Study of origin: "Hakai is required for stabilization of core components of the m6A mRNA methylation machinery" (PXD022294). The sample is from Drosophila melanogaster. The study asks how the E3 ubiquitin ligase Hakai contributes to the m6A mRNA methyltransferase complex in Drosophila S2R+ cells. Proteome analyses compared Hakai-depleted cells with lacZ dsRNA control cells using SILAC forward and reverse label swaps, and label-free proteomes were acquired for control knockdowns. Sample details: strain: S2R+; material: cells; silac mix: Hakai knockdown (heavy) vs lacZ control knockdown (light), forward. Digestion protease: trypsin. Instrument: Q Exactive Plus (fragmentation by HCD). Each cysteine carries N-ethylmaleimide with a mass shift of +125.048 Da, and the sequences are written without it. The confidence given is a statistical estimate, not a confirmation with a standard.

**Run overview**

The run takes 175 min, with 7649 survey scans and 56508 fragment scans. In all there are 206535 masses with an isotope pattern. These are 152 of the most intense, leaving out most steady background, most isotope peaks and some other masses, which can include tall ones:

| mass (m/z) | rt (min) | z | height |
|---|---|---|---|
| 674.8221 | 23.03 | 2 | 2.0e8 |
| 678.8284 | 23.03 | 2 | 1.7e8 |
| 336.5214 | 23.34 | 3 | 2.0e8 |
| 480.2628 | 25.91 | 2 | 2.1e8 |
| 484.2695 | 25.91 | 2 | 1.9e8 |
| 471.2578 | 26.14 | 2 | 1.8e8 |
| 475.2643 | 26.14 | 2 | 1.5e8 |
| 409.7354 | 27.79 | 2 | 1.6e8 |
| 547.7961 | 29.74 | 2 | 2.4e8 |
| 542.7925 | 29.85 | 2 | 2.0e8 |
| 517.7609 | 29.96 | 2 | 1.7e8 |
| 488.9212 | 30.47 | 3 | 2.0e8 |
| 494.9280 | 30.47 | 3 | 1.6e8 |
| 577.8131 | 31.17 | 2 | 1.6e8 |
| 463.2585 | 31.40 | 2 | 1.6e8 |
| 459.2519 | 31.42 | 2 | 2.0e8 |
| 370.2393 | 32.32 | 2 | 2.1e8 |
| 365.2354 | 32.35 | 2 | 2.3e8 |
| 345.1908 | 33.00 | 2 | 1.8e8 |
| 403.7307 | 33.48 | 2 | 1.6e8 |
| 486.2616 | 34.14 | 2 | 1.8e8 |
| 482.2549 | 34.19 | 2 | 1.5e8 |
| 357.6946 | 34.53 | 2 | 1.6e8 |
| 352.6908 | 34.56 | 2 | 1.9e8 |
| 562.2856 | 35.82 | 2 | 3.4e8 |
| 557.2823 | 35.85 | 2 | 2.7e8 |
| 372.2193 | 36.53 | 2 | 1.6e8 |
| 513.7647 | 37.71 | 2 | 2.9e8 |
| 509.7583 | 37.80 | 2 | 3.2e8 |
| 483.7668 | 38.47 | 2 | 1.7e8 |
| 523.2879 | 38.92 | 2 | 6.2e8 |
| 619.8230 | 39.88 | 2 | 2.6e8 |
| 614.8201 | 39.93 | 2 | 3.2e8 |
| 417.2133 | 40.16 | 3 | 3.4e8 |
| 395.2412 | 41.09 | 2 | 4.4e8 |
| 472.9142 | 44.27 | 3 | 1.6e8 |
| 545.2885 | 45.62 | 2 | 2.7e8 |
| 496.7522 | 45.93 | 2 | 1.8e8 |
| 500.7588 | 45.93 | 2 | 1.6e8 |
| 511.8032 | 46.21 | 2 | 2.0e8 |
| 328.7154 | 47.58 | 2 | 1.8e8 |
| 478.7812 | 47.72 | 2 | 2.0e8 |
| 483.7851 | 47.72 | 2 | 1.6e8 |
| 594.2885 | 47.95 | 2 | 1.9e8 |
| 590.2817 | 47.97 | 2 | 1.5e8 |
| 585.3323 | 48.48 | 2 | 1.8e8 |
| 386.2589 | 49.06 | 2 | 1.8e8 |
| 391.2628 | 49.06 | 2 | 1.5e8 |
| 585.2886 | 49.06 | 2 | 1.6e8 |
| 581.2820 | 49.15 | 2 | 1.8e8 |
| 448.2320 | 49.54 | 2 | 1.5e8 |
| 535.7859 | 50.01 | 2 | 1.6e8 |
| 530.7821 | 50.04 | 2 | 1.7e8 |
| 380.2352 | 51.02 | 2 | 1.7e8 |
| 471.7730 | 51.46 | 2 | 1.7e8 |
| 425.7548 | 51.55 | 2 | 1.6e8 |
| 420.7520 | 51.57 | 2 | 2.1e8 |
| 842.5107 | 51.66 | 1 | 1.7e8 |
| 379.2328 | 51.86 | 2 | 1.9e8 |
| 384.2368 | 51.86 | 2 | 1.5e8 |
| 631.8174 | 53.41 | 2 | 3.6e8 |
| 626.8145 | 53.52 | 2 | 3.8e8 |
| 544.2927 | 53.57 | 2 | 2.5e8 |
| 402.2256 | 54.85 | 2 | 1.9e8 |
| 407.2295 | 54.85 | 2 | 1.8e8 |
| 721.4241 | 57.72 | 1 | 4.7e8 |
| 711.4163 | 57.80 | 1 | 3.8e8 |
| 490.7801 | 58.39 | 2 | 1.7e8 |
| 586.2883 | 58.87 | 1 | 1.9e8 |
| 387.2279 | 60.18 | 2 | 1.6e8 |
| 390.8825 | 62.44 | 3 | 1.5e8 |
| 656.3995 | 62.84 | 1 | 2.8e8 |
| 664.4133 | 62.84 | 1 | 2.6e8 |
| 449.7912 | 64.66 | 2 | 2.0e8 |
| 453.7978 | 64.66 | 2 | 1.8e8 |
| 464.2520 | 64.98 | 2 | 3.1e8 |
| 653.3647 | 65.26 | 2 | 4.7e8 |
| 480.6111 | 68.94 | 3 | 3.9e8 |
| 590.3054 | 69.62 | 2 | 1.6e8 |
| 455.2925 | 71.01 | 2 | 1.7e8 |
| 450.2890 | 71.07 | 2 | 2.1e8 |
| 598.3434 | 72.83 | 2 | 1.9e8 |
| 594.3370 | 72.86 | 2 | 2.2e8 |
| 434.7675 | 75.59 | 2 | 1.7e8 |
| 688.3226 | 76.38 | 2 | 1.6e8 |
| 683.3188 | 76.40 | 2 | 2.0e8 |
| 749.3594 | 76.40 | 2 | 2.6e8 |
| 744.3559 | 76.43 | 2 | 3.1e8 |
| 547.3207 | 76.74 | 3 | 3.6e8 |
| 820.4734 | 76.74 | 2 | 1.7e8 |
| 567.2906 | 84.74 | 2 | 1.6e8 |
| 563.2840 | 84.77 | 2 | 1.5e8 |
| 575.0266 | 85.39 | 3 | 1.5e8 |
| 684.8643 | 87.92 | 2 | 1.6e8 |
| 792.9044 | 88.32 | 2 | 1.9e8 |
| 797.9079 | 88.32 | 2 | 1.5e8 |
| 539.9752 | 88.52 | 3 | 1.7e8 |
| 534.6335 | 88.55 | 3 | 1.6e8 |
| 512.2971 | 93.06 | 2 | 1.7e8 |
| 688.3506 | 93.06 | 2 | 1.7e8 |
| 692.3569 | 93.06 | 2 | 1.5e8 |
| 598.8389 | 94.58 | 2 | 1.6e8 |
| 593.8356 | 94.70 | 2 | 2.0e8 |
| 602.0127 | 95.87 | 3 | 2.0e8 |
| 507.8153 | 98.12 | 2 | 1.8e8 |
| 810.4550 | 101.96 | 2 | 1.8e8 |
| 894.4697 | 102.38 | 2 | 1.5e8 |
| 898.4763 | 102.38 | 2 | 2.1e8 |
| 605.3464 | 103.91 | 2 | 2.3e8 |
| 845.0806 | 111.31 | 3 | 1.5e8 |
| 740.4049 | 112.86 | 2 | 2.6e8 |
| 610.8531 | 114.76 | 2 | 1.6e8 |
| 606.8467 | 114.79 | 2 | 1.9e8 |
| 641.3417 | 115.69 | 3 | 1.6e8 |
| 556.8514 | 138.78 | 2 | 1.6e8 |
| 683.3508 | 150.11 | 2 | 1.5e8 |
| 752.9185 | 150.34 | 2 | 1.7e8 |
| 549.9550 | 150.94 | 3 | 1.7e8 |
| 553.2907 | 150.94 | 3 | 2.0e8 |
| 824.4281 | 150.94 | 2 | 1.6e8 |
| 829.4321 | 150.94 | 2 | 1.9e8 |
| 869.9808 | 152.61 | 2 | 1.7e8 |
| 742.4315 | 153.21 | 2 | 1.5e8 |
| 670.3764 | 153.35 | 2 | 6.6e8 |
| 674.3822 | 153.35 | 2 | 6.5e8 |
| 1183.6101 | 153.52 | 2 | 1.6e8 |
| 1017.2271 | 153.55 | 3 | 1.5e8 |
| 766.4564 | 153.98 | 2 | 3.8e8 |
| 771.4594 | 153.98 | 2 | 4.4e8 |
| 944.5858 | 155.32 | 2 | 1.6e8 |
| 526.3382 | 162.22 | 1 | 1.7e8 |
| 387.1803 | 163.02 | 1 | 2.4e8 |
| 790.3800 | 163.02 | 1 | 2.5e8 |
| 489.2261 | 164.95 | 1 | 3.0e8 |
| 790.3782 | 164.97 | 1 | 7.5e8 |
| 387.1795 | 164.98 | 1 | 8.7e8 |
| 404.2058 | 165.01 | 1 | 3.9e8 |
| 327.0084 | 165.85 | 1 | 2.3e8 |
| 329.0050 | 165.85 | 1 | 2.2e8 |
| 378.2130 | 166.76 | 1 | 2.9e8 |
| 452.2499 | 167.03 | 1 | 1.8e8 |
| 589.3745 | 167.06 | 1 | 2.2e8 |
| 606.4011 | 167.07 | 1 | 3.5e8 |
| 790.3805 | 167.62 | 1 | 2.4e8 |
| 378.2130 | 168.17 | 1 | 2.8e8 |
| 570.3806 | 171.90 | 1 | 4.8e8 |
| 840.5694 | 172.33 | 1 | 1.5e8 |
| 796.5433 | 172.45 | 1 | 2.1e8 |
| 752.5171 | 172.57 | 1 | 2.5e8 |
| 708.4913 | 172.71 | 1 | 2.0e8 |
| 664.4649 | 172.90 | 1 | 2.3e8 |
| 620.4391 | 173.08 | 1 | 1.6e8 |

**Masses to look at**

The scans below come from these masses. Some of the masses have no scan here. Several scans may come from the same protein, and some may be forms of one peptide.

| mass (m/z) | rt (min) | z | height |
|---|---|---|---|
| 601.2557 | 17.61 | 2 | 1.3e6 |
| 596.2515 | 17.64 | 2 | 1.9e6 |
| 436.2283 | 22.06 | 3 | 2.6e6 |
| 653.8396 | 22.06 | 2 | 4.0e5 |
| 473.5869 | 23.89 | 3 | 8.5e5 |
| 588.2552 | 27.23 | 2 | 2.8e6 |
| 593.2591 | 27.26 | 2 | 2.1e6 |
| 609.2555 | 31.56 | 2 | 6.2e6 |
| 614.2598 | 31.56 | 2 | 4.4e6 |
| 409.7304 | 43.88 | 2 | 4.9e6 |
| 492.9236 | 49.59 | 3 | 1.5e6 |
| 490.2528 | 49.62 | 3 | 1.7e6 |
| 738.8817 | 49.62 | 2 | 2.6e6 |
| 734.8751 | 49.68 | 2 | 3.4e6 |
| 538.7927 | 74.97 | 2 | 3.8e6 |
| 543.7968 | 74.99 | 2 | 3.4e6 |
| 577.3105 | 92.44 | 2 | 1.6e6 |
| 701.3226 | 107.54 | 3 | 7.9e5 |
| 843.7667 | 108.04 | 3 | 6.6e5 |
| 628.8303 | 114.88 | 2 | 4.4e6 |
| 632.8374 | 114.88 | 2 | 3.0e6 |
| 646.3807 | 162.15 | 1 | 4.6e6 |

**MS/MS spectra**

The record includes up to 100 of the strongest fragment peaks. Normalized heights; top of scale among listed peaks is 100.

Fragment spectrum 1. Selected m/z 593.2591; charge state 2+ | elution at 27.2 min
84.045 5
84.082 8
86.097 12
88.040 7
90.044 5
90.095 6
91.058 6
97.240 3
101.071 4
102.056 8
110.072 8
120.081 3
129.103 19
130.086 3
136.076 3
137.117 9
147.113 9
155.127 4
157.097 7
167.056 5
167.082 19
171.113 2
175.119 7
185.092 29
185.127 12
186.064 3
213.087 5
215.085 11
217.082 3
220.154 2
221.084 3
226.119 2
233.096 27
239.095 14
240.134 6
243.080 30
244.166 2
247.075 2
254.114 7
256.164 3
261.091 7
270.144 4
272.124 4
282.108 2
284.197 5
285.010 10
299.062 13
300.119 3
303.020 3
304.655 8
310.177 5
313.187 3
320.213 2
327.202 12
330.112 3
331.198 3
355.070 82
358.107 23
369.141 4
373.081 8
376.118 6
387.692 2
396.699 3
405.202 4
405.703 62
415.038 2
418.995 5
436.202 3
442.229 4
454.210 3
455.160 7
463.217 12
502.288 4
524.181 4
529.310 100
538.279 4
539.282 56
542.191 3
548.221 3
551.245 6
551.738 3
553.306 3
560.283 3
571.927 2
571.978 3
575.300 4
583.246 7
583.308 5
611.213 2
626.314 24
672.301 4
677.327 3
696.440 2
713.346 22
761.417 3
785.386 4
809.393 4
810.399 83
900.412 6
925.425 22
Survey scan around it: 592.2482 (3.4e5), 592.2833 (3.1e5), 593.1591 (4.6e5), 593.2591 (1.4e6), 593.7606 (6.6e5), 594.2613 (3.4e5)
Marked peaks:
* 810.399 = y8
* 405.703 = y8(2+)
* 539.282 = y5
* 243.080 = b2-18
* 185.092 = internal-PS
* 233.096 = a2
* 626.314 = y6
* 358.107 = b3-18
* 713.346 = y7
* 925.425 = y9
* 167.082 = internal-PS-18
* 463.217 = y9(2+)
* 185.127 = y1
* 327.202 = y3
* 304.655 = y6-18(2+)
* 102.056 = a1
* 157.097 = internal-PS-28
* 455.160 = b4-18
* 88.040 = D immonium
* 254.114 = internal-PSS-18
* 261.091 = b2
* 376.118 = b3
* 84.045 = E-18 immonium
* 310.177 = y3-17
* 213.087 = internal-DP
* 272.124 = internal-PSS
* 270.144 = y5(2+)
* 442.229 = y4
* 396.699 = y8-18(2+)
* 256.164 = y2
* 542.191 = b5-18
* 300.119 = internal-DPS
* 454.210 = y9-18(2+)
* 282.108 = internal-DPS-18
* 247.075 = internal-MD
Plausible peptides:
1. EMDPSSPDAAR[+10.0083]: confident, 99%
From: Xylulose kinase (Dmel\CG3534, Q9VEQ0)

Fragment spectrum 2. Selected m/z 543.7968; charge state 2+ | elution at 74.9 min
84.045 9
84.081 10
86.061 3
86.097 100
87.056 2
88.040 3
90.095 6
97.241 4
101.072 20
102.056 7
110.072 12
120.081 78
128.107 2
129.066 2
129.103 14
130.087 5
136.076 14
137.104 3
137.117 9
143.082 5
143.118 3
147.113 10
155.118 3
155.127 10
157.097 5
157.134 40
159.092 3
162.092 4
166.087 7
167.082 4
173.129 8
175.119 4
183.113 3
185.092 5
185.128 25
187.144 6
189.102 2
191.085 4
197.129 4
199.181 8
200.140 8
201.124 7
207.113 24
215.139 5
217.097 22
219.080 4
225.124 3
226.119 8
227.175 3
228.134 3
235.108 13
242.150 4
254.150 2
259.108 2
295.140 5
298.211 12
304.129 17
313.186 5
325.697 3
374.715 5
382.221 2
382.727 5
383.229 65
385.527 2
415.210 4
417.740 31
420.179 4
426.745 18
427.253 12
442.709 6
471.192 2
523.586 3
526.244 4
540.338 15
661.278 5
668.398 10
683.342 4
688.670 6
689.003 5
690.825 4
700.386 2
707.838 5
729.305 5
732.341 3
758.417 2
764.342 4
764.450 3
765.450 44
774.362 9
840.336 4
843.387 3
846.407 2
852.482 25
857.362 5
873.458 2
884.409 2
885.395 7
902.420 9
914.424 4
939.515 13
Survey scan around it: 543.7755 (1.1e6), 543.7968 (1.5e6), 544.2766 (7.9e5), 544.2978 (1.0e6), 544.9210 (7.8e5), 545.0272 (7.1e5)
Marked peaks:
* 86.097 = L/I immonium
* 120.081 = F immonium
* 383.229 = y6(2+)
* 765.450 = y6
* 417.740 = y7-18(2+)
* 852.482 = y7
* 185.128 = y1
* 207.113 = a2
* 217.097 = b2-18
* 101.072 = Q immonium
* 426.745 = y7(2+)
* 304.129 = b3-18
* 540.338 = y4
* 235.108 = b2
* 939.515 = y8
* 427.253 = y3
* 298.211 = y2
* 668.398 = y5
* 84.045 = E-18 immonium
* 226.119 = internal-PQ
* 102.056 = E immonium
* 157.097 = internal-SP-28
* 185.092 = internal-SP
* 374.715 = y6-17(2+)
* 242.150 = internal-QI
* 167.082 = internal-SP-18
* 325.697 = y5-18(2+)
Plausible peptides:
1. FSSPQIEIR[+10.0083]: confident, 99%
From: Xylulose kinase (Dmel\CG3534, Q9VEQ0)

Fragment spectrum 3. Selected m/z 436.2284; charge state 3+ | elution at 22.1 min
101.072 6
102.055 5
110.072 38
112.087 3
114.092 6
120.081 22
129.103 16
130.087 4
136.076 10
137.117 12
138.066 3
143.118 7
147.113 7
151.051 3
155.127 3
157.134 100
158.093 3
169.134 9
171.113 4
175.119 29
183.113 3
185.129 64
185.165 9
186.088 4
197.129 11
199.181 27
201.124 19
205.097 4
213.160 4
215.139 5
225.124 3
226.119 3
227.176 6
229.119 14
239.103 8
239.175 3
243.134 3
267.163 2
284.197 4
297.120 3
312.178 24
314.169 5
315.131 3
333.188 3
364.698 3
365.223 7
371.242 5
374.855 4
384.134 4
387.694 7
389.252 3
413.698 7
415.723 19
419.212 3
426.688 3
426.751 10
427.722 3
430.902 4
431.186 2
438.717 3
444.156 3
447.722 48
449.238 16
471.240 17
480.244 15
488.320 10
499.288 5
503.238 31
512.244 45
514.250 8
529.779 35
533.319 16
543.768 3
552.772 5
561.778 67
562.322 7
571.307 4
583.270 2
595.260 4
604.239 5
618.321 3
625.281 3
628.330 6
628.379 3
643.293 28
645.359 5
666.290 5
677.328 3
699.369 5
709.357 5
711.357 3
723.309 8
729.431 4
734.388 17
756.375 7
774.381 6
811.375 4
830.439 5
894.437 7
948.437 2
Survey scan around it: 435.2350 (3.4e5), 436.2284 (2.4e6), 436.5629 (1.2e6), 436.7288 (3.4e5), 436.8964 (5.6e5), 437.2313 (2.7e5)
Marked peaks:
* 157.134 = a2
* 561.778 = y9(2+)
* 185.129 = b2
* 447.722 = y7(2+)
* 512.244 = y8(2+)
* 110.072 = H immonium
* 529.779 = y9-64(2+)
* 503.238 = y8-18(2+)
* 175.119 = y1
* 312.178 = y2
* 415.723 = y7-64(2+)
* 201.124 = internal-VE-28
* 449.238 = y3
* 480.244 = y8-64(2+)
* 229.119 = internal-VE
* 185.165 = internal-LV-28
* 894.437 = y7
* 562.322 = y4
* 101.072 = Q immonium
* 709.357 = y5
* 645.359 = y5-64
* 552.772 = y9-18(2+)
* 830.439 = y7-64
* 102.055 = E immonium
* 284.197 = b3
* 213.160 = internal-LV
* 186.088 = internal-GQ
* 374.855 = y9(3+)
* 618.321 = y10(2+)
* 419.212 = y6(2+)
* 297.120 = internal-EGQ-18
* 315.131 = internal-EGQ
* 112.087 = R-17 immonium
* 158.093 = y1-17
* 225.124 = y3(2+)
Plausible peptides:
1. ALVEGQM[+15.9949]LHHR: confident, 99%
From: Xylulose kinase (Dmel\CG3534, Q9VEQ0)

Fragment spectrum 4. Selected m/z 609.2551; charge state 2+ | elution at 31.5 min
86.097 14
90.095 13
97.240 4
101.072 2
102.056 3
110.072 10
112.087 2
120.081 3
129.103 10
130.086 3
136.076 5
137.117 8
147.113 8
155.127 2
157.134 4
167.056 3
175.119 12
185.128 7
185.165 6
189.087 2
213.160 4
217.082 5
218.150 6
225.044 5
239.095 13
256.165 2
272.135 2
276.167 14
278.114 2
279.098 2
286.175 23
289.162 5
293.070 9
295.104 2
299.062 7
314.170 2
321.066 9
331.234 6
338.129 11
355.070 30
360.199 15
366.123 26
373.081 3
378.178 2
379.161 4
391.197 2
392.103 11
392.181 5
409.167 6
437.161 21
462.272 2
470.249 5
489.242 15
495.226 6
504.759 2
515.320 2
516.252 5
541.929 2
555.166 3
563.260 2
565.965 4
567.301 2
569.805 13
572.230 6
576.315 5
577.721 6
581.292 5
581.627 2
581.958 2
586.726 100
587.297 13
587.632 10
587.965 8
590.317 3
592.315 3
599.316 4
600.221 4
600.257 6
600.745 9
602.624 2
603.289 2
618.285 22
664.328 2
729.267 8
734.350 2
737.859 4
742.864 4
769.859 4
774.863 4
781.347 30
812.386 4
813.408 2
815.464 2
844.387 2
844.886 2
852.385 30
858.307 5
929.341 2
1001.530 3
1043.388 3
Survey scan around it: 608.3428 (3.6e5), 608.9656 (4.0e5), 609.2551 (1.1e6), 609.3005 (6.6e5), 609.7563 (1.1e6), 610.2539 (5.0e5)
Marked peaks:
* 781.347 = y6
* 852.385 = y7
* 366.123 = b2
* 618.285 = y5
* 437.161 = b3
* 489.242 = y4
* 360.199 = y3
* 175.119 = y1
* 338.129 = a2
* 110.072 = H immonium
* 600.745 = p-17(2+)
* 729.267 = b5
* 572.230 = a4
* 409.167 = a3
* 495.226 = y8(2+)
* 289.162 = y2
* 858.307 = b6
* 136.076 = Y immonium
* 600.221 = b4
* 1043.388 = b8
* 102.056 = E immonium
* 929.341 = b7
* 112.087 = R-17 immonium
* 272.135 = y2-17
Plausible peptides:
1. CHAYEEANR: confident, 99%
From: Xylulose kinase (Dmel\CG3534, Q9VEQ0)

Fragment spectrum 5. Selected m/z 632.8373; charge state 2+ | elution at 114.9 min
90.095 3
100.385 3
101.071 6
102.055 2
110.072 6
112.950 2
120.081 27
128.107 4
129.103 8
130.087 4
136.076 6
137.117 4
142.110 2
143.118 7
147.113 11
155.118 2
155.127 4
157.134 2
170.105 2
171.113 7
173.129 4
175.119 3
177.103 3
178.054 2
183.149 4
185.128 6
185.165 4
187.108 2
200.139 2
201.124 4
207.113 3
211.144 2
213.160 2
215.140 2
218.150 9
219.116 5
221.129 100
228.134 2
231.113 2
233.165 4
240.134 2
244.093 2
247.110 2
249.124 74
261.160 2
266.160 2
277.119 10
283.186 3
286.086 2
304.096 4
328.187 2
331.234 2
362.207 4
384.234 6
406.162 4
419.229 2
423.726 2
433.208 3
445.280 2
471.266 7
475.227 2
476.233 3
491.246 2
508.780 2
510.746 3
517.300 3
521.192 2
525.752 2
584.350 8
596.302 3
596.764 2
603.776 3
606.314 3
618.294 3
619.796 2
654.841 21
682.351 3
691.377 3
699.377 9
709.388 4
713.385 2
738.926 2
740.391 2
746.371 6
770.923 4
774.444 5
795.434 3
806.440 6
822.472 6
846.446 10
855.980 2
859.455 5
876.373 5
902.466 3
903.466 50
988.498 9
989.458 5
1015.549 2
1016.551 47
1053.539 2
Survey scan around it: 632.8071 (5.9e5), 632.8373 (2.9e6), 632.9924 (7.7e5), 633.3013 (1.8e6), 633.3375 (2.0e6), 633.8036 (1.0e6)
Marked peaks:
* 221.129 = a2
* 249.124 = b2
* 903.466 = y8
* 1016.551 = y9
* 120.081 = F immonium
* 846.446 = y7
* 699.377 = y6
* 584.350 = y5
* 471.266 = y4
* 171.113 = internal-LG
* 143.118 = internal-LG-28
* 101.071 = Q immonium
* 384.234 = y3
* 155.127 = y1
* 137.117 = y1-18
* 233.165 = internal-FL-28
* 201.124 = internal-LS
* 173.129 = internal-LS-28
* 362.207 = b3
* 283.186 = y2
* 433.208 = internal-LGFD
* 682.351 = y6-17
* 261.160 = internal-FL
* 231.113 = b2-18
* 419.229 = b4
* 266.160 = y2-17
* 423.726 = y7(2+)
* 508.780 = y9(2+)
Plausible peptides:
1. TFLGFDLSTQK[+8.0142]: confident, 99%
From: Xylulose kinase (Dmel\CG3534, Q9VEQ0)

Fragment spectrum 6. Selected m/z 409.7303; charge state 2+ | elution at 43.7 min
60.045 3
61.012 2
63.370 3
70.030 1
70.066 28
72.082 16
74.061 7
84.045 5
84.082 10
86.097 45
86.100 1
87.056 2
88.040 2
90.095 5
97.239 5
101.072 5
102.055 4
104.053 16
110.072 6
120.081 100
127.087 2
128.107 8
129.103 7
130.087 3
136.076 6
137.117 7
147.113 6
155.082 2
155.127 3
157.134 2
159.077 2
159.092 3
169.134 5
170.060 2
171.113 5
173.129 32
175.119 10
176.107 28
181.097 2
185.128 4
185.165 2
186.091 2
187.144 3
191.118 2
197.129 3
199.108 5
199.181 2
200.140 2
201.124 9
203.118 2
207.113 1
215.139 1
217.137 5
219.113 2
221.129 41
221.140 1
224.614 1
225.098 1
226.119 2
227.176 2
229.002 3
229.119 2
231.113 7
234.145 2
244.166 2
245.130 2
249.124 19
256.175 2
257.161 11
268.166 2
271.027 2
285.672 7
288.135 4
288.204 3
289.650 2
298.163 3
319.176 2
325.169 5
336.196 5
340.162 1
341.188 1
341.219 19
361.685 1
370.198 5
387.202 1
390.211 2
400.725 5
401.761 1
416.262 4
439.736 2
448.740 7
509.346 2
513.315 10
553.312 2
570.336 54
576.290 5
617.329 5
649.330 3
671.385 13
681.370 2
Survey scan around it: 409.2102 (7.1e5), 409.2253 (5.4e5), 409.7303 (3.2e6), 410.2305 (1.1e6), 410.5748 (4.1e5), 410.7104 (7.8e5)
Marked peaks:
* 120.081 = F immonium
* 570.336 = y5
* 86.097 = L/I immonium
* 221.129 = a2
* 70.066 = P immonium
* 249.124 = b2
* 671.385 = y6
* 257.161 = y4(2+)
* 175.119 = y1
* 513.315 = y4
* 285.672 = y5(2+)
* 231.113 = b2-18
* 74.061 = T immonium
* 101.072 = Q immonium
* 336.196 = y6(2+)
* 400.725 = p-18(2+)
* 84.045 = Q-17 immonium
* 288.135 = b3-18
* 416.262 = y3
* 288.204 = y2
* 226.119 = internal-PQ
* 127.087 = internal-GP-28
* 155.082 = internal-GP
* 159.077 = internal-TG
* 553.312 = y5-17
Plausible peptides:
1. FTGPQIR: confident, 99%
From: Xylulose kinase (Dmel\CG3534, Q9VEQ0)

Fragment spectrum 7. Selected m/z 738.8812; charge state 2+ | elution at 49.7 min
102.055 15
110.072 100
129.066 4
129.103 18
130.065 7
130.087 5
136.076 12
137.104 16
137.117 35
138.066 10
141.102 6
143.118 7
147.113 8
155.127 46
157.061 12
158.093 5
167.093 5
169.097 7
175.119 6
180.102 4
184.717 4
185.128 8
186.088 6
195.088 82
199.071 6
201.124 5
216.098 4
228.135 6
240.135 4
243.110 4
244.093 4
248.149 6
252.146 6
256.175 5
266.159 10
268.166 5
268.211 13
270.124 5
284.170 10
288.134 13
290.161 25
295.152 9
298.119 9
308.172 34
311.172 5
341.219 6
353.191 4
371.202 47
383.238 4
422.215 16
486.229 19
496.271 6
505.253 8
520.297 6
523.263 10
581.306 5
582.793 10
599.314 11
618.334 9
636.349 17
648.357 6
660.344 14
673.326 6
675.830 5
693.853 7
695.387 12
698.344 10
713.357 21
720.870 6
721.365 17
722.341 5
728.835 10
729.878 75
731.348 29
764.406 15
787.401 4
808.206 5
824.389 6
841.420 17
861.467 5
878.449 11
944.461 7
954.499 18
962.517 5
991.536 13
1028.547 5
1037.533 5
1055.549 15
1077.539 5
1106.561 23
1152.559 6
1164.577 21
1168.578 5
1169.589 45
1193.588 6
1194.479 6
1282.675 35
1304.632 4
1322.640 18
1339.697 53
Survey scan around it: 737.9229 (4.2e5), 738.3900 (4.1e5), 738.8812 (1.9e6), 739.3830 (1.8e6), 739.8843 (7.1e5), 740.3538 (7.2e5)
Marked peaks:
* 110.072 = H immonium
* 195.088 = b2
* 729.878 = p-18(2+)
* 1339.697 = y12
* 371.202 = y3
* 155.127 = y1
* 1169.589 = y10
* 137.117 = y1-18
* 1282.675 = y11
* 308.172 = b3
* 290.161 = b3-18
* 1106.561 = b10
* 713.357 = y6
* 486.229 = y4
* 954.499 = y8
* 1322.640 = b12
* 636.349 = b6
* 841.420 = y7
* 422.215 = b4
* 102.055 = E immonium
* 1055.549 = y9
* 764.406 = b7
* 991.536 = b9
* 599.314 = y5
* 878.449 = b8
* 284.170 = y2
* 266.159 = y2-18
* 523.263 = b5
* 618.334 = b6-18
* 505.253 = b5-18
* 1152.559 = y10-17
* 1193.588 = b11
* 824.389 = y7-17
* 228.135 = internal-IN
* 496.271 = b9(2+)
* 581.306 = y5-18
* 167.093 = a2
* 1037.533 = y9-18
* 353.191 = y3-18
* 243.110 = internal-QN
* 1304.632 = b12-18
* 216.098 = internal-NT
Plausible peptides:
1. HGINTLQNLDSEK[+8.0142]: confident, 99%
From: Xylulose kinase (Dmel\CG3534, Q9VEQ0)

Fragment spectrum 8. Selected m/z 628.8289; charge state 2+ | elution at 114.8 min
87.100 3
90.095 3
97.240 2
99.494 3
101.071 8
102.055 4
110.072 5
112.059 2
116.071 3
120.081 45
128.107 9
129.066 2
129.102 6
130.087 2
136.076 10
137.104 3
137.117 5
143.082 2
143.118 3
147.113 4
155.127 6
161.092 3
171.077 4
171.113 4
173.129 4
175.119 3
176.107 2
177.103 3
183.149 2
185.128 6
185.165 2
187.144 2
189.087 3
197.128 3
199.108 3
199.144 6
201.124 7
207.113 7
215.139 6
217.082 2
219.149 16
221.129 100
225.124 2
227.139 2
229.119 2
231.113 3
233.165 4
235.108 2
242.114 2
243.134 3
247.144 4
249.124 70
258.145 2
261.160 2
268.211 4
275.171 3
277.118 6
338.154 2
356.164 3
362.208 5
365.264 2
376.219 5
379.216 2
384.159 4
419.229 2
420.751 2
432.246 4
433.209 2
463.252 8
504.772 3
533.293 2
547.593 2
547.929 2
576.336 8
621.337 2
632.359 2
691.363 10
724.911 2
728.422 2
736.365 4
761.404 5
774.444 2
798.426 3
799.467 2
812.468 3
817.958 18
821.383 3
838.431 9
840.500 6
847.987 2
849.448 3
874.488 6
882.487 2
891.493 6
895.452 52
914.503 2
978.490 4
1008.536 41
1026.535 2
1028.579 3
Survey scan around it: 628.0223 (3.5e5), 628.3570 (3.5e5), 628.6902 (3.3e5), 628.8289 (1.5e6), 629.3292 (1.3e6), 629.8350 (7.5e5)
Relative to scan 5, the neutral mass is about 8.02 Da lighter. Shared peaks include that scan's b2, b3 and b4. Shifted by that mass: that scan's y1 to 147.113, y2 to 275.171, y3 to 376.219, y4 to 463.252, y5 to 576.336.
Marked peaks:
* 221.129 = a2
* 249.124 = b2
* 895.452 = y8
* 120.081 = F immonium
* 1008.536 = y9
* 691.363 = y6
* 838.431 = y7
* 463.252 = y4
* 576.336 = y5
* 101.071 = Q immonium
* 201.124 = internal-LS
* 129.102 = y1-18
* 376.219 = y3
* 362.208 = b3
* 233.165 = internal-FL-28
* 171.113 = internal-LG
* 147.113 = y1
* 171.077 = internal-ST-18
* 173.129 = internal-LS-28
* 143.118 = internal-LG-28
* 189.087 = internal-ST
* 504.772 = y9(2+)
* 231.113 = b2-18
* 275.171 = y2
* 161.092 = internal-ST-28
* 419.229 = b4
* 130.087 = y1-17
* 258.145 = y2-17
* 433.209 = internal-LGFD
* 261.160 = internal-FL
* 229.119 = internal-DL
Plausible peptides:
1. TFLGFDLSTQK: confident, 99%
From: Xylulose kinase (Dmel\CG3534, Q9VEQ0)

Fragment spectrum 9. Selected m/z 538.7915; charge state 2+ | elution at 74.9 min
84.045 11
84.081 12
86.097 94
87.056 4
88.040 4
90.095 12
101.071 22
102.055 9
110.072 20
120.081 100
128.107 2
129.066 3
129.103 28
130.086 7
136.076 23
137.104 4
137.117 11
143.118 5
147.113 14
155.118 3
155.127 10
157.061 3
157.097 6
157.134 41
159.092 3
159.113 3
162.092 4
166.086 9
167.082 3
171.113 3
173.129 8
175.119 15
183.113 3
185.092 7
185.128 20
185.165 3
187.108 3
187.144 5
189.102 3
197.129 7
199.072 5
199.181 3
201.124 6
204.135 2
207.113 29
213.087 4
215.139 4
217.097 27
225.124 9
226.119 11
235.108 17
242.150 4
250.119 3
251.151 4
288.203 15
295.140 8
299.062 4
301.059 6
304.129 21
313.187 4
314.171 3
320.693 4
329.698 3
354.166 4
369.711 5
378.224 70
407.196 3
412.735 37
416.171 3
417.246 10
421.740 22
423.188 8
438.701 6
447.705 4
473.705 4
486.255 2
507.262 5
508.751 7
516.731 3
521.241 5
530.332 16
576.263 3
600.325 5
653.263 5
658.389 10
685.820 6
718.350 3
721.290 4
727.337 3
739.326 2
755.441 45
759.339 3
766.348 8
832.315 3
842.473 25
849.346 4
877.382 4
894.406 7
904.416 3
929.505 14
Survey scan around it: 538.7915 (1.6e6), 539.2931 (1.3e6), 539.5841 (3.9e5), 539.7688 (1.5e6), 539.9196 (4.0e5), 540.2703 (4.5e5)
Against scan 2, the neutral mass is about 10.01 Da lighter. Recurring here: scan 2's b2. Moved by the same mass: scan 2's y1 to 175.119, y2 to 288.203, y3 to 417.246, y4 to 530.332, y5 to 658.389.
Marked peaks:
* 120.081 = F immonium
* 86.097 = L/I immonium
* 378.224 = y6(2+)
* 755.441 = y6
* 412.735 = y7-18(2+)
* 207.113 = a2
* 217.097 = b2-18
* 842.473 = y7
* 421.740 = y7(2+)
* 101.071 = Q immonium
* 304.129 = b3-18
* 235.108 = b2
* 530.332 = y4
* 288.203 = y2
* 175.119 = y1
* 929.505 = y8
* 84.045 = E-18 immonium
* 226.119 = internal-PQ
* 417.246 = y3
* 658.389 = y5
* 102.055 = E immonium
* 185.092 = internal-SP
* 157.097 = internal-SP-28
* 369.711 = y6-17(2+)
* 320.693 = y5-18(2+)
* 242.150 = internal-QI
* 167.082 = internal-SP-18
* 329.698 = y5(2+)
Plausible peptides:
1. FSSPQIEIR: confident, 99%
From: Xylulose kinase (Dmel\CG3534, Q9VEQ0)

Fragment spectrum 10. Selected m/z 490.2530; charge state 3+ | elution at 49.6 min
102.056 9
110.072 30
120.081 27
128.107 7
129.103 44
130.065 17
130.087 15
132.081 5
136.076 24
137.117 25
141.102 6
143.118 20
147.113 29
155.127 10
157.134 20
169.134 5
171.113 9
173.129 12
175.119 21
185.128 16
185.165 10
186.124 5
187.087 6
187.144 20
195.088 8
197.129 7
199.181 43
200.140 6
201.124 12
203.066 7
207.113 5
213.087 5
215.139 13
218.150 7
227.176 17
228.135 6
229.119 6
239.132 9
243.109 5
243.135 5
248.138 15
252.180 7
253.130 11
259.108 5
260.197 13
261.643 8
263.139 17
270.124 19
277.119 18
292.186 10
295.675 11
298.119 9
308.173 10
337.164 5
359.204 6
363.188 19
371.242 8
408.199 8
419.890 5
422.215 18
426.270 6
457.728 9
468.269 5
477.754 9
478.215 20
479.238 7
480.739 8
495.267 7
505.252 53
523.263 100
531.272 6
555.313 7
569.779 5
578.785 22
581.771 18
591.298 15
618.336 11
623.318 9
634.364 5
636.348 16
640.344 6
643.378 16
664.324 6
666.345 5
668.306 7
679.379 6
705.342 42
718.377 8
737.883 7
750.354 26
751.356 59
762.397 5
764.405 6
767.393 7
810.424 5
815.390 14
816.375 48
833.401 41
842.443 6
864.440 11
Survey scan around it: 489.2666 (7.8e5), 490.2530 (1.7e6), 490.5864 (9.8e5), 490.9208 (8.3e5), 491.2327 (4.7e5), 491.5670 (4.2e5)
Compared with scan 7, this peptide measures about 8.01 Da lighter. Recurring here: scan 7's b2, b3, b4, b5, b6 and b7. Shifted by that mass: that scan's y1 to 147.113, y3 to 363.188, y4 to 478.215, y5 to 591.298, y6 to 705.342.
Marked peaks:
* 523.263 = b5
* 505.252 = b5-18
* 816.375 = y7-17
* 129.103 = y1-18
* 705.342 = y6
* 833.401 = y7
* 110.072 = H immonium
* 147.113 = y1
* 478.215 = y4
* 363.188 = y3
* 422.215 = b4
* 636.348 = b6
* 130.087 = y1-17
* 591.298 = y5
* 815.390 = y7-18
* 253.130 = b5-18(2+)
* 618.336 = b6-18
* 308.173 = b3
* 102.056 = E immonium
* 195.088 = b2
* 408.199 = y7-18(2+)
* 495.267 = a5
* 764.405 = b7
* 666.345 = y12(2+)
Plausible peptides:
1. HGINTLQNLDSEK: confident, 99%
From: Xylulose kinase (Dmel\CG3534, Q9VEQ0)

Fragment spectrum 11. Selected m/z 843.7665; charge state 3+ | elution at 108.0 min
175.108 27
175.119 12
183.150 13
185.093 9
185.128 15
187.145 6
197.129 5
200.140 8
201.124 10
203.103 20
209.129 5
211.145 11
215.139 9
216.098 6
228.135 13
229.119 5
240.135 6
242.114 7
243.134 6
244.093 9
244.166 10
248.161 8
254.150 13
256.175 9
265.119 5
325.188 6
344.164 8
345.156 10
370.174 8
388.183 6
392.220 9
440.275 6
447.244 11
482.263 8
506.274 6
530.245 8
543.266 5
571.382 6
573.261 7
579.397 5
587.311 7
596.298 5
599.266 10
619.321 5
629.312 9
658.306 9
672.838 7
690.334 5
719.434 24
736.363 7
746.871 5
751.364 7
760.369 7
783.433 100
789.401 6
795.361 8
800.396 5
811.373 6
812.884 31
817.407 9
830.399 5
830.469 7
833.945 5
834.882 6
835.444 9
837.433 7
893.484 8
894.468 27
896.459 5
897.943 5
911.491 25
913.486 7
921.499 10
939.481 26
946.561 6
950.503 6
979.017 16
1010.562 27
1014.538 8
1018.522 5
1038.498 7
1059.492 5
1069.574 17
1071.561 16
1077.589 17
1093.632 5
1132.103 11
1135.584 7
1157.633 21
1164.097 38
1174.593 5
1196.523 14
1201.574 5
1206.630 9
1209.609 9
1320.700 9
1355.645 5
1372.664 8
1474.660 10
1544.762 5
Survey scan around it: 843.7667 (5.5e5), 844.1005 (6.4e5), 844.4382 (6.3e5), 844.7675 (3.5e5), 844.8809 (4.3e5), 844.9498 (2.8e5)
Marked peaks:
* 783.433 = y6
* 1164.097 = y21(2+)
* 175.108 = a2
* 894.468 = y7-17
* 1010.562 = y8
* 911.491 = y7
* 719.434 = y6-64
* 1157.633 = y9
* 203.103 = b2
* 979.017 = y16(2+)
* 1071.561 = y18(2+)
* 228.135 = internal-VQ
* 1132.103 = y21-64(2+)
* 201.124 = internal-SI
* 392.220 = y6(2+)
* 244.093 = internal-NE
* 1320.700 = y10
* 185.093 = b2-18
* 629.312 = internal-PVM[+15.9949]WV
* 344.164 = internal-PVM[+15.9949]
* 200.140 = internal-VQ-28
* 530.245 = internal-PVM[+15.9949]W
* 370.174 = b5-18
* 1372.664 = b14
* 1014.538 = y17(2+)
* 242.114 = b3-18
* 1135.584 = y20(2+)
* 587.311 = y4
* 573.261 = b7
* 760.369 = b15(2+)
* 751.364 = b15-18(2+)
* 216.098 = internal-TGG
* 440.275 = y3
* 388.183 = b5
* 950.503 = y15(2+)
* 325.188 = internal-VQP
* 946.561 = y8-64
* 830.399 = b10
* 1093.632 = y9-64
* 543.266 = internal-K[+8.0142]NEY
* 197.129 = internal-PV
* 1355.645 = b14-17
* 596.298 = b13-18(2+)
Plausible peptides:
1. TTGGANAGSIK[+8.0142]NEYFVQPVM[+15.9949]WVK[+8.0142]: confident, 98%
From: Xylulose kinase (Dmel\CG3534, Q9VEQ0)

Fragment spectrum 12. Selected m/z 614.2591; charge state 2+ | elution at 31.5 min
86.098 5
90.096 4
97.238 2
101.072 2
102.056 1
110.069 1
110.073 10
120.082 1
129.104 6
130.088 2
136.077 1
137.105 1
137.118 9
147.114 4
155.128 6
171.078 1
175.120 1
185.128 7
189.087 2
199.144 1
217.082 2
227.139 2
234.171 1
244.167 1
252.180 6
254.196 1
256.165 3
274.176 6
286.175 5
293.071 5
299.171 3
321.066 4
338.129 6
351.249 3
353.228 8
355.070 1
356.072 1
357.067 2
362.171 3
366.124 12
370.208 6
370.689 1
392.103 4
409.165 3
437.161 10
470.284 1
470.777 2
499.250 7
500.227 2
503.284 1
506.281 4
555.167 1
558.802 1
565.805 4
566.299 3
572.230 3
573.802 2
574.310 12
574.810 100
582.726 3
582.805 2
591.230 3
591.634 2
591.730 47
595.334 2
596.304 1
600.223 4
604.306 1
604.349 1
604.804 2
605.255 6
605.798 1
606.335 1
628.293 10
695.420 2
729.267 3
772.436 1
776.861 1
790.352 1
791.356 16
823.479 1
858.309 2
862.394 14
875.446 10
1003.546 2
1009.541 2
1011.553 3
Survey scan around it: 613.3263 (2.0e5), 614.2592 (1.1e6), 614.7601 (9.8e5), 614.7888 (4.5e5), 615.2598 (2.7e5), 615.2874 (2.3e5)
Against scan 4, the neutral mass is about 10.01 Da heavier. The peaks in common include that scan's b2, b3, b4, b5 and b6. Moved by the same mass: that scan's y1 to 185.128, y2 to 299.171, y3 to 370.208, y4 to 499.250, y5 to 628.293.
Marked peaks:
* 791.356 = y6
* 862.394 = y7
* 366.124 = b2
* 628.293 = y5
* 110.073 = H immonium
* 437.161 = b3
* 499.250 = y4
* 185.128 = y1
* 605.255 = p-18(2+)
* 338.129 = a2
* 370.208 = y3
* 600.223 = b4
* 729.267 = b5
* 299.171 = y2
* 572.230 = a4
* 409.165 = a3
* 858.309 = b6
* 500.227 = y8(2+)
* 136.077 = Y immonium
* 102.056 = E immonium
Plausible peptides:
1. CHAYEEANR[+10.0083]: confident, 99%
From: Xylulose kinase (Dmel\CG3534, Q9VEQ0)

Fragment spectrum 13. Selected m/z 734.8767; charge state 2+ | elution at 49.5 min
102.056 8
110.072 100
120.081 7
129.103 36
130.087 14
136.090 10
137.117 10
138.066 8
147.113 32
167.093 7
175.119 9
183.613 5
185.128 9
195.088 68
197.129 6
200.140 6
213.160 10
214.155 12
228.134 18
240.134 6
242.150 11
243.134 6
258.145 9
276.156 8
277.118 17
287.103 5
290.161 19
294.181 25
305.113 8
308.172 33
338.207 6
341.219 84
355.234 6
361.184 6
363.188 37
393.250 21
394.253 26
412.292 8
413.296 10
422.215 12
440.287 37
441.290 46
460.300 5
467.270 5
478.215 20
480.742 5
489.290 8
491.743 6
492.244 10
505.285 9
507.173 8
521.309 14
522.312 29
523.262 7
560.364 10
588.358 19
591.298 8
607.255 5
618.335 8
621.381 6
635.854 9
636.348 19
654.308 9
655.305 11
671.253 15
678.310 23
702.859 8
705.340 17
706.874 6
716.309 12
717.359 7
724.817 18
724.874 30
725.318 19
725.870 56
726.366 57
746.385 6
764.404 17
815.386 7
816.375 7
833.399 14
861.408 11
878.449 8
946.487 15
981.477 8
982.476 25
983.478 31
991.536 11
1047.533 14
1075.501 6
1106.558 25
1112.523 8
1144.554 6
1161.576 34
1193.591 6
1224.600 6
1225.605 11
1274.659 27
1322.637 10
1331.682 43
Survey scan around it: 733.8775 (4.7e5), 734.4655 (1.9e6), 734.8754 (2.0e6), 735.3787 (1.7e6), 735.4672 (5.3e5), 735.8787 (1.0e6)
Same neutral mass as scan 10, at another charge and at about the same time. The peaks in common include that scan's b6, b7, y1, y3, y4, y5, y6 and y7.
Marked peaks:
* 110.072 = H immonium
* 195.088 = b2
* 726.366 = p-17(2+)
* 725.870 = p-18(2+)
* 1331.682 = y12
* 363.188 = y3
* 129.103 = y1-18
* 1161.576 = y10
* 308.172 = b3
* 147.113 = y1
* 1274.659 = y11
* 1106.558 = b10
* 478.215 = y4
* 290.161 = b3-18
* 636.348 = b6
* 228.134 = internal-IN
* 764.404 = b7
* 705.340 = y6
* 946.487 = y8
* 1047.533 = y9
* 833.399 = y7
* 130.087 = y1-17
* 422.215 = b4
* 214.155 = internal-LQ-28
* 242.150 = internal-LQ
* 991.536 = b9
* 1322.637 = b12
* 258.145 = y2-18
* 878.449 = b8
* 276.156 = y2
* 591.298 = y5
* 102.056 = E immonium
* 618.335 = b6-18
* 815.386 = y7-18
* 816.375 = y7-17
* 523.262 = b5
* 167.093 = a2
* 1193.591 = b11
* 200.140 = internal-IN-28
* 1144.554 = y10-17
Plausible peptides:
1. HGINTLQNLDSEK: confident, 99%
From: Xylulose kinase (Dmel\CG3534, Q9VEQ0)

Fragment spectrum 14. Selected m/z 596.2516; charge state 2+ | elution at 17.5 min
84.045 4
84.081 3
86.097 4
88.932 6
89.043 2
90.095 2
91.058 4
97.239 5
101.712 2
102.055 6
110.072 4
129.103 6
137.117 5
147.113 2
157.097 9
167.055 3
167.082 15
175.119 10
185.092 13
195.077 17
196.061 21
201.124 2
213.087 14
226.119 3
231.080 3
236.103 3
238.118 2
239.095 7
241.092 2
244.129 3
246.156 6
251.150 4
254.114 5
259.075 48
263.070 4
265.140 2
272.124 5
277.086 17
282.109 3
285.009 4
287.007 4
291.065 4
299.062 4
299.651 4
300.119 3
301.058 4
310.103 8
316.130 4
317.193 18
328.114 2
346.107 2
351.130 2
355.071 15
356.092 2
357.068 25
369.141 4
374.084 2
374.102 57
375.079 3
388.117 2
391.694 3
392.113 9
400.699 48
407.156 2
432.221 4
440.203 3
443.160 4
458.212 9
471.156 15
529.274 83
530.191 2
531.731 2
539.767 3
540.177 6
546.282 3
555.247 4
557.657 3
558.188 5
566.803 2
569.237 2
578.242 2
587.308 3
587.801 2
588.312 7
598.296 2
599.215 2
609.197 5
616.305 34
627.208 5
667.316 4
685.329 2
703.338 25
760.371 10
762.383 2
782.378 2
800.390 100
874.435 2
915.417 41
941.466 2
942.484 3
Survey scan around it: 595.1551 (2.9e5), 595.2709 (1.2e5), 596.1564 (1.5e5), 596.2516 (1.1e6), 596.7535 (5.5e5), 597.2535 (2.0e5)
Marked peaks:
* 800.390 = y8
* 529.274 = y5
* 374.102 = b3-18
* 400.699 = y8(2+)
* 259.075 = b2-18
* 915.417 = y9
* 616.305 = y6
* 703.338 = y7
* 317.193 = y3
* 277.086 = b2
* 471.156 = b4-18
* 167.082 = internal-PS-18
* 213.087 = b2-64
* 185.092 = internal-PS
* 175.119 = y1
* 458.212 = y9(2+)
* 157.097 = internal-PS-28
* 392.113 = b3
* 246.156 = y2
* 102.055 = a1
* 254.114 = internal-PSS-18
* 558.188 = b5-18
* 272.124 = internal-PSS
* 84.045 = E-18 immonium
* 263.070 = internal-M[+15.9949]D
* 432.221 = y4
* 299.651 = y6-18(2+)
* 391.694 = y8-18(2+)
* 282.109 = internal-DPS-18
* 300.119 = internal-DPS
* 265.140 = y5(2+)
* 328.114 = b3-64
* 685.329 = y7-18
* 782.378 = y8-18
* 598.296 = y6-18
* 531.731 = y10(2+)
Plausible peptides:
1. EM[+15.9949]DPSSPDAAR: confident, 99%
From: Xylulose kinase (Dmel\CG3534, Q9VEQ0)

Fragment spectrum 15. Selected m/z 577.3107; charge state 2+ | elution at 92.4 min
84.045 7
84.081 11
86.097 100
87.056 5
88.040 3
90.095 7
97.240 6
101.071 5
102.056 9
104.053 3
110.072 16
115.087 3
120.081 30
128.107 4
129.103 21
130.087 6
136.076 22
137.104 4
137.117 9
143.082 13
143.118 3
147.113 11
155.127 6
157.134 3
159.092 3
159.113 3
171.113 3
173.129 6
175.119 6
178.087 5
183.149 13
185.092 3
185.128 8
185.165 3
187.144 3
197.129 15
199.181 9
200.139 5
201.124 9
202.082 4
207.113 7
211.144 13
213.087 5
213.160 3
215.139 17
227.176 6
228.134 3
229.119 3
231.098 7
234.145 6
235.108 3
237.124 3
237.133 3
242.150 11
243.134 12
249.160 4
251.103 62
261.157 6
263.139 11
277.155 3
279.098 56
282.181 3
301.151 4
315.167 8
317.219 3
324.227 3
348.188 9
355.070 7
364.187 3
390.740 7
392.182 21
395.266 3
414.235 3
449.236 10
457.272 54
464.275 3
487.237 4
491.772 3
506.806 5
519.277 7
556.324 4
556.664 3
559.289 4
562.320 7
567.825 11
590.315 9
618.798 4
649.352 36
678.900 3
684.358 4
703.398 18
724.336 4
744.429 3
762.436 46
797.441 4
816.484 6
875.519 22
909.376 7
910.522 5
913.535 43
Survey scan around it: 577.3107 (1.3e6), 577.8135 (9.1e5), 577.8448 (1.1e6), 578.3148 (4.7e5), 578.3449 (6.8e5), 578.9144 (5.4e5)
Marked peaks:
* 86.097 = L/I immonium
* 251.103 = a2
* 279.098 = b2
* 762.436 = y7
* 649.352 = y6
* 875.519 = y8
* 136.076 = Y immonium
* 129.103 = y1-18
* 392.182 = b3
* 215.139 = internal-LT
* 197.129 = internal-LT-18
* 147.113 = y1
* 84.081 = K-17 immonium
* 449.236 = y4
* 199.181 = internal-IL-28
* 348.188 = y3
* 201.124 = internal-LS
* 562.320 = y5
* 130.087 = y1-17
* 173.129 = internal-LS-28
* 227.176 = internal-IL
* 261.157 = y2
* 87.056 = N immonium
* 202.082 = internal-SN
* 249.160 = internal-YI-28
* 744.429 = y7-18
* 277.155 = internal-YI
* 187.144 = internal-LT-28
* 364.187 = a3
* 88.040 = a1
Plausible peptides:
1. DYILSLTSNK: confident, 99%
From: Xylulose kinase (Dmel\CG3534, Q9VEQ0)
Apparently also in the isolation window: AAVPLLAGVESK, charge 2, m/z 577.84; its peaks: b2 143.082, y2 234.145, b3 242.150, y5 519.277, y6 590.315, y7 703.398, y8 816.484, y9 913.535

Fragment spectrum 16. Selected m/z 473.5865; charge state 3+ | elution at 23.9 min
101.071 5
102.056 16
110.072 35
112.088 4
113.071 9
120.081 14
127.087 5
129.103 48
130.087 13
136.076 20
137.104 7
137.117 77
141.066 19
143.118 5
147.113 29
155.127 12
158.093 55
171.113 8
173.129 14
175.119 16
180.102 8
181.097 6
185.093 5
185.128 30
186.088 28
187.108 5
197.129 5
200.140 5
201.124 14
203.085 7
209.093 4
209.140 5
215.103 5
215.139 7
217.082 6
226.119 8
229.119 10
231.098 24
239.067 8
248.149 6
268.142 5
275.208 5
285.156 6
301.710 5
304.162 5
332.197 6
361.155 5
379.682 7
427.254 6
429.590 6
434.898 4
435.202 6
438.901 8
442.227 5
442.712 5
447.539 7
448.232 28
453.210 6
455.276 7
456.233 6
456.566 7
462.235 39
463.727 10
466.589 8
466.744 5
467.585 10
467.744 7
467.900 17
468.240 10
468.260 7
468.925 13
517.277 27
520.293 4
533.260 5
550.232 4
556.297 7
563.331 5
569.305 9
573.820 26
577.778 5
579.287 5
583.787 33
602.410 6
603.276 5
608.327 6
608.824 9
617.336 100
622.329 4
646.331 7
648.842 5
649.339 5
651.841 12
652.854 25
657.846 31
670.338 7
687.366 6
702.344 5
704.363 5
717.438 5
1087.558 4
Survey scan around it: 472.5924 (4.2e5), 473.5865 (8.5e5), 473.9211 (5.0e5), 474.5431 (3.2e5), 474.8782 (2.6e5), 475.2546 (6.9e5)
Marked peaks:
* 617.336 = y10(2+)
* 158.093 = a2
* 129.103 = y1-18
* 147.113 = y1
* 186.088 = b2
* 517.277 = y8(2+)
* 573.820 = y9(2+)
* 652.854 = y11(2+)
* 102.056 = E immonium
* 130.087 = y1-17
* 467.585 = p-18(3+)
* 608.824 = y10-17(2+)
* 467.744 = y7(2+)
* 608.327 = y10-18(2+)
* 649.339 = y5
* 275.208 = y2
* 112.088 = R-17 immonium
* 520.293 = y4
Plausible peptides:
1. NASLVREEMNKK: confident, 99%
From: Xylulose kinase (Dmel\CG3534, Q9VEQ0)

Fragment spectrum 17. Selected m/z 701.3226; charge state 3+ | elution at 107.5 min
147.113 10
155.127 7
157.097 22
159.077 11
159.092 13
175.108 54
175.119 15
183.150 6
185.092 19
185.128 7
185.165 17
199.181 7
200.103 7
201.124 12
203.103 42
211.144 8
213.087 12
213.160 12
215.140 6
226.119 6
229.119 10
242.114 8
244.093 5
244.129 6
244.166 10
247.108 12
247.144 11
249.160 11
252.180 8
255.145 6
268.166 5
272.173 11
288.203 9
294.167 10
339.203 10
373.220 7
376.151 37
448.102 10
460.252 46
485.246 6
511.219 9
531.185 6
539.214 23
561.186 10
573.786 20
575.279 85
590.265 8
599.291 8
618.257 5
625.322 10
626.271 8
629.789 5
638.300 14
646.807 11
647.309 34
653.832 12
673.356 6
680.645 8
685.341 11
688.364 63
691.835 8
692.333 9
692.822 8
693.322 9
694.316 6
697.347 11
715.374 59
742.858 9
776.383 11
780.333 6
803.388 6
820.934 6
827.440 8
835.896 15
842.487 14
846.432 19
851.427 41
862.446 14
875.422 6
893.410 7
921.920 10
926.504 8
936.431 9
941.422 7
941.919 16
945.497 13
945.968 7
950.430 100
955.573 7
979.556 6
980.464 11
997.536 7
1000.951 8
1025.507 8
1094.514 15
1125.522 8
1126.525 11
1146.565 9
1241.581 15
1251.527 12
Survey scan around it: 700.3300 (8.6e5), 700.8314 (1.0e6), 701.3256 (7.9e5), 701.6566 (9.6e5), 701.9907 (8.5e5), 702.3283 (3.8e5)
Marked peaks:
* 950.430 = y16(2+)
* 575.279 = y5
* 688.364 = y6
* 175.108 = a2
* 460.252 = y4
* 203.103 = b2
* 851.427 = y7
* 185.092 = b2-18
* 941.919 = y16-17(2+)
* 1094.514 = y9
* 835.896 = y13(2+)
* 175.119 = y1
* 1241.581 = y10
* 159.092 = W immonium
* 1251.527 = b11
* 201.124 = internal-LD-28
* 980.464 = y8
* 159.077 = internal-TG
* 685.341 = y11(2+)
* 272.173 = y2
* 229.119 = internal-LD
* 921.920 = y15(2+)
* 742.858 = y12(2+)
* 242.114 = b3-18
* 626.271 = b11(2+)
* 1000.951 = y17(2+)
* 373.220 = y3
* 893.410 = y14(2+)
* 941.422 = y16-18(2+)
* 255.145 = y2-17
* 244.129 = internal-DK
* 244.093 = internal-NE
* 618.257 = b6
Plausible peptides:
1. TTGGDWDKFNEYLDSTPR: confident, 99%
From: Xylulose kinase (Dmel\CG3534, Q9VEQ0)

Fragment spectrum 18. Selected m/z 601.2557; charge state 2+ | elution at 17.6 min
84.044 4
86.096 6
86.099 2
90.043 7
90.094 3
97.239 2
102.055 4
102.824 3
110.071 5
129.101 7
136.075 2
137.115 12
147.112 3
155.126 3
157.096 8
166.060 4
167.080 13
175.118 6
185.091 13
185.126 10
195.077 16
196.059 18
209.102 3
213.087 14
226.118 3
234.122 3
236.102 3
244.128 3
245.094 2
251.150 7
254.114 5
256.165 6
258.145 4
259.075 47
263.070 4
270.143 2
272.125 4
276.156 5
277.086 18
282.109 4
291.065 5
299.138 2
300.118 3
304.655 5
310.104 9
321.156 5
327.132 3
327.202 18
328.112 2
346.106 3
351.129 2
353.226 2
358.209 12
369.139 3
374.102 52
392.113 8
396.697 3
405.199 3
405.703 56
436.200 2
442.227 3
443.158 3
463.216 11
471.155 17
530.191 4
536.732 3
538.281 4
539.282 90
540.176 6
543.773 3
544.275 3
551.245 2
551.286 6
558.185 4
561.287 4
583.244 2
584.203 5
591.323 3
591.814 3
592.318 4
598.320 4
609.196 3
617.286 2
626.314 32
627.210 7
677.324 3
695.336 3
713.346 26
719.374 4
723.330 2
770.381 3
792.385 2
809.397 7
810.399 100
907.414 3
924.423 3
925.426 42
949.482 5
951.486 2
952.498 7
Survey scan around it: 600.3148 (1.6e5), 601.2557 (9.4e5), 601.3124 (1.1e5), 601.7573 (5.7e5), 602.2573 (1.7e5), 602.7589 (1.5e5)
Compared with scan 14, the neutral mass is about 10.01 Da heavier. The peaks in common include that scan's b2 and b3. Shifted by that mass: that scan's y1 to 185.126, y2 to 256.165, y3 to 327.202, y4 to 442.227, y5 to 539.282.
Marked peaks:
* 810.399 = y8
* 539.282 = y5
* 405.703 = y8(2+)
* 374.102 = b3-18
* 259.075 = b2-18
* 925.426 = y9
* 626.314 = y6
* 713.346 = y7
* 277.086 = b2
* 327.202 = y3
* 471.155 = b4-18
* 213.087 = b2-64
* 185.091 = internal-PS
* 167.080 = internal-PS-18
* 463.216 = y9(2+)
* 185.126 = y1
* 392.113 = b3
* 157.096 = internal-PS-28
* 256.165 = y2
* 254.114 = internal-PSS-18
* 304.655 = y6-18(2+)
* 272.125 = internal-PSS
* 558.185 = b5-18
* 102.055 = a1
* 263.070 = internal-M[+15.9949]D
* 282.109 = internal-DPS-18
* 84.044 = E-18 immonium
* 907.414 = y9-18
* 396.697 = y8-18(2+)
* 695.336 = y7-18
* 442.227 = y4
* 536.732 = y10(2+)
* 300.118 = internal-DPS
* 792.385 = y8-18
* 328.112 = b3-64
* 270.143 = y5(2+)
Plausible peptides:
1. EM[+15.9949]DPSSPDAAR[+10.0083]: confident, 99%
From: Xylulose kinase (Dmel\CG3534, Q9VEQ0)

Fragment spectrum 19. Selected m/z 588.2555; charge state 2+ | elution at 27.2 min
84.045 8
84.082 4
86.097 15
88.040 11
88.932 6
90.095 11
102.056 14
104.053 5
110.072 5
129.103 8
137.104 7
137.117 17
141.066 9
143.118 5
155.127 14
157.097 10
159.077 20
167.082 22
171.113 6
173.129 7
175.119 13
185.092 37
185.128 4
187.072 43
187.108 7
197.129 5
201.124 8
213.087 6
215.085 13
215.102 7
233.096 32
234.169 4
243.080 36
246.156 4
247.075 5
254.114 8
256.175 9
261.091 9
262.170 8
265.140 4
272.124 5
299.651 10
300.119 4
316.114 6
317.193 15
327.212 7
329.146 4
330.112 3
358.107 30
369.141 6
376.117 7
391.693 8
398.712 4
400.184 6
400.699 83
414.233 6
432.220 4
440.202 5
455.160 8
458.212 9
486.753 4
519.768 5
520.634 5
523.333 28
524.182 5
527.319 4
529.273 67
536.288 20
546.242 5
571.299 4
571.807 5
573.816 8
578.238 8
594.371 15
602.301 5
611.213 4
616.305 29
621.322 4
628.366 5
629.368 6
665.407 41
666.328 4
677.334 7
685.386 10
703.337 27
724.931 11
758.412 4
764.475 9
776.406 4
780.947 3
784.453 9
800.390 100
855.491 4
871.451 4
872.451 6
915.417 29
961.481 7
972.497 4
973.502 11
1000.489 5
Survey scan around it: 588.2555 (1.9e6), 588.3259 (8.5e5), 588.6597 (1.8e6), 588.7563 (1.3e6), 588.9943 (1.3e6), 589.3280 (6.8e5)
Against scan 1, this peptide measures about 10.01 Da lighter. Shared peaks include scan 1's b2 and b3. Moved by the same mass: scan 1's y1 to 175.119, y2 to 246.156, y3 to 317.193, y4 to 432.220, y5 to 529.273.
Marked peaks:
* 800.390 = y8
* 400.699 = y8(2+)
* 529.273 = y5
* 187.072 = internal-DA
* 185.092 = internal-PS
* 243.080 = b2-18
* 233.096 = a2
* 358.107 = b3-18
* 616.305 = y6
* 915.417 = y9
* 703.337 = y7
* 167.082 = internal-PS-18
* 159.077 = internal-DA-28
* 317.193 = y3
* 102.056 = a1
* 175.119 = y1
* 88.040 = D immonium
* 157.097 = internal-PS-28
* 299.651 = y6-18(2+)
* 261.091 = b2
* 458.212 = y9(2+)
* 391.693 = y8-18(2+)
* 84.045 = E-18 immonium
* 254.114 = internal-PSS-18
* 455.160 = b4-18
* 376.117 = b3
* 213.087 = internal-DP
* 272.124 = internal-PSS
* 247.075 = internal-MD
* 104.053 = M immonium
* 300.119 = internal-DPS
* 265.140 = y5(2+)
* 246.156 = y2
* 432.220 = y4
Plausible peptides:
1. EMDPSSPDAAR: confident, 99%
From: Xylulose kinase (Dmel\CG3534, Q9VEQ0)

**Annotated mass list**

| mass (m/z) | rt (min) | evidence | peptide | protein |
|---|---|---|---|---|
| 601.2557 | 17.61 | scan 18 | EM[+15.9949]DPSSPDAAR[+10.0083] | Xylulose kinase (Q9VEQ0) |
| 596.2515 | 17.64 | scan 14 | EM[+15.9949]DPSSPDAAR | Xylulose kinase (Q9VEQ0) |
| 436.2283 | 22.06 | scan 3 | ALVEGQM[+15.9949]LHHR | Xylulose kinase (Q9VEQ0) |
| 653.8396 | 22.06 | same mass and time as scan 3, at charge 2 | ALVEGQM[+15.9949]LHHR | Xylulose kinase (Q9VEQ0) |
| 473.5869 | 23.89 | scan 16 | NASLVREEMNKK | Xylulose kinase (Q9VEQ0) |
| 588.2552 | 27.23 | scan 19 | EMDPSSPDAAR | Xylulose kinase (Q9VEQ0) |
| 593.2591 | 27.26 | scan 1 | EMDPSSPDAAR[+10.0083] | Xylulose kinase (Q9VEQ0) |
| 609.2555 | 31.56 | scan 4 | CHAYEEANR | Xylulose kinase (Q9VEQ0) |
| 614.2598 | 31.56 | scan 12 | CHAYEEANR[+10.0083] | Xylulose kinase (Q9VEQ0) |
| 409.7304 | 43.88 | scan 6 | FTGPQIR | Xylulose kinase (Q9VEQ0) |
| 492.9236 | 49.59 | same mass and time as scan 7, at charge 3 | HGINTLQNLDSEK[+8.0142] | Xylulose kinase (Q9VEQ0) |
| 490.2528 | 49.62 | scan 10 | HGINTLQNLDSEK | Xylulose kinase (Q9VEQ0) |
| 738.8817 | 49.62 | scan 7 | HGINTLQNLDSEK[+8.0142] | Xylulose kinase (Q9VEQ0) |
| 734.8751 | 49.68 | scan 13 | HGINTLQNLDSEK | Xylulose kinase (Q9VEQ0) |
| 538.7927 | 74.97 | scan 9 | FSSPQIEIR | Xylulose kinase (Q9VEQ0) |
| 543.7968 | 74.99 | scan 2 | FSSPQIEIR[+10.0083] | Xylulose kinase (Q9VEQ0) |
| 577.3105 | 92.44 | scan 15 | DYILSLTSNK | Xylulose kinase (Q9VEQ0) |
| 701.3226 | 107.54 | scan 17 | TTGGDWDKFNEYLDSTPR | Xylulose kinase (Q9VEQ0) |
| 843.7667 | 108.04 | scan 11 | TTGGANAGSIK[+8.0142]NEYFVQPVM[+15.9949]WVK[+8.0142] | Xylulose kinase (Q9VEQ0) |
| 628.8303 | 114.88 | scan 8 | TFLGFDLSTQK | Xylulose kinase (Q9VEQ0) |
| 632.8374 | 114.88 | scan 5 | TFLGFDLSTQK[+8.0142] | Xylulose kinase (Q9VEQ0) |
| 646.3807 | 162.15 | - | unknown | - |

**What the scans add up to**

- Scans 1, 2, 3, 4, 5, 6, 7, 8, 9, 10, 11, 12, 13, 14, 15, 16, 17, 18 and 19: 11 peptides of Xylulose kinase (Dmel\CG3534, Q9VEQ0). These scans cover residues 10-20, 49-71, 108-120, 173-179, 186-194, 340-369, 397-407, 412-431 and 509-518 of its 552 residues.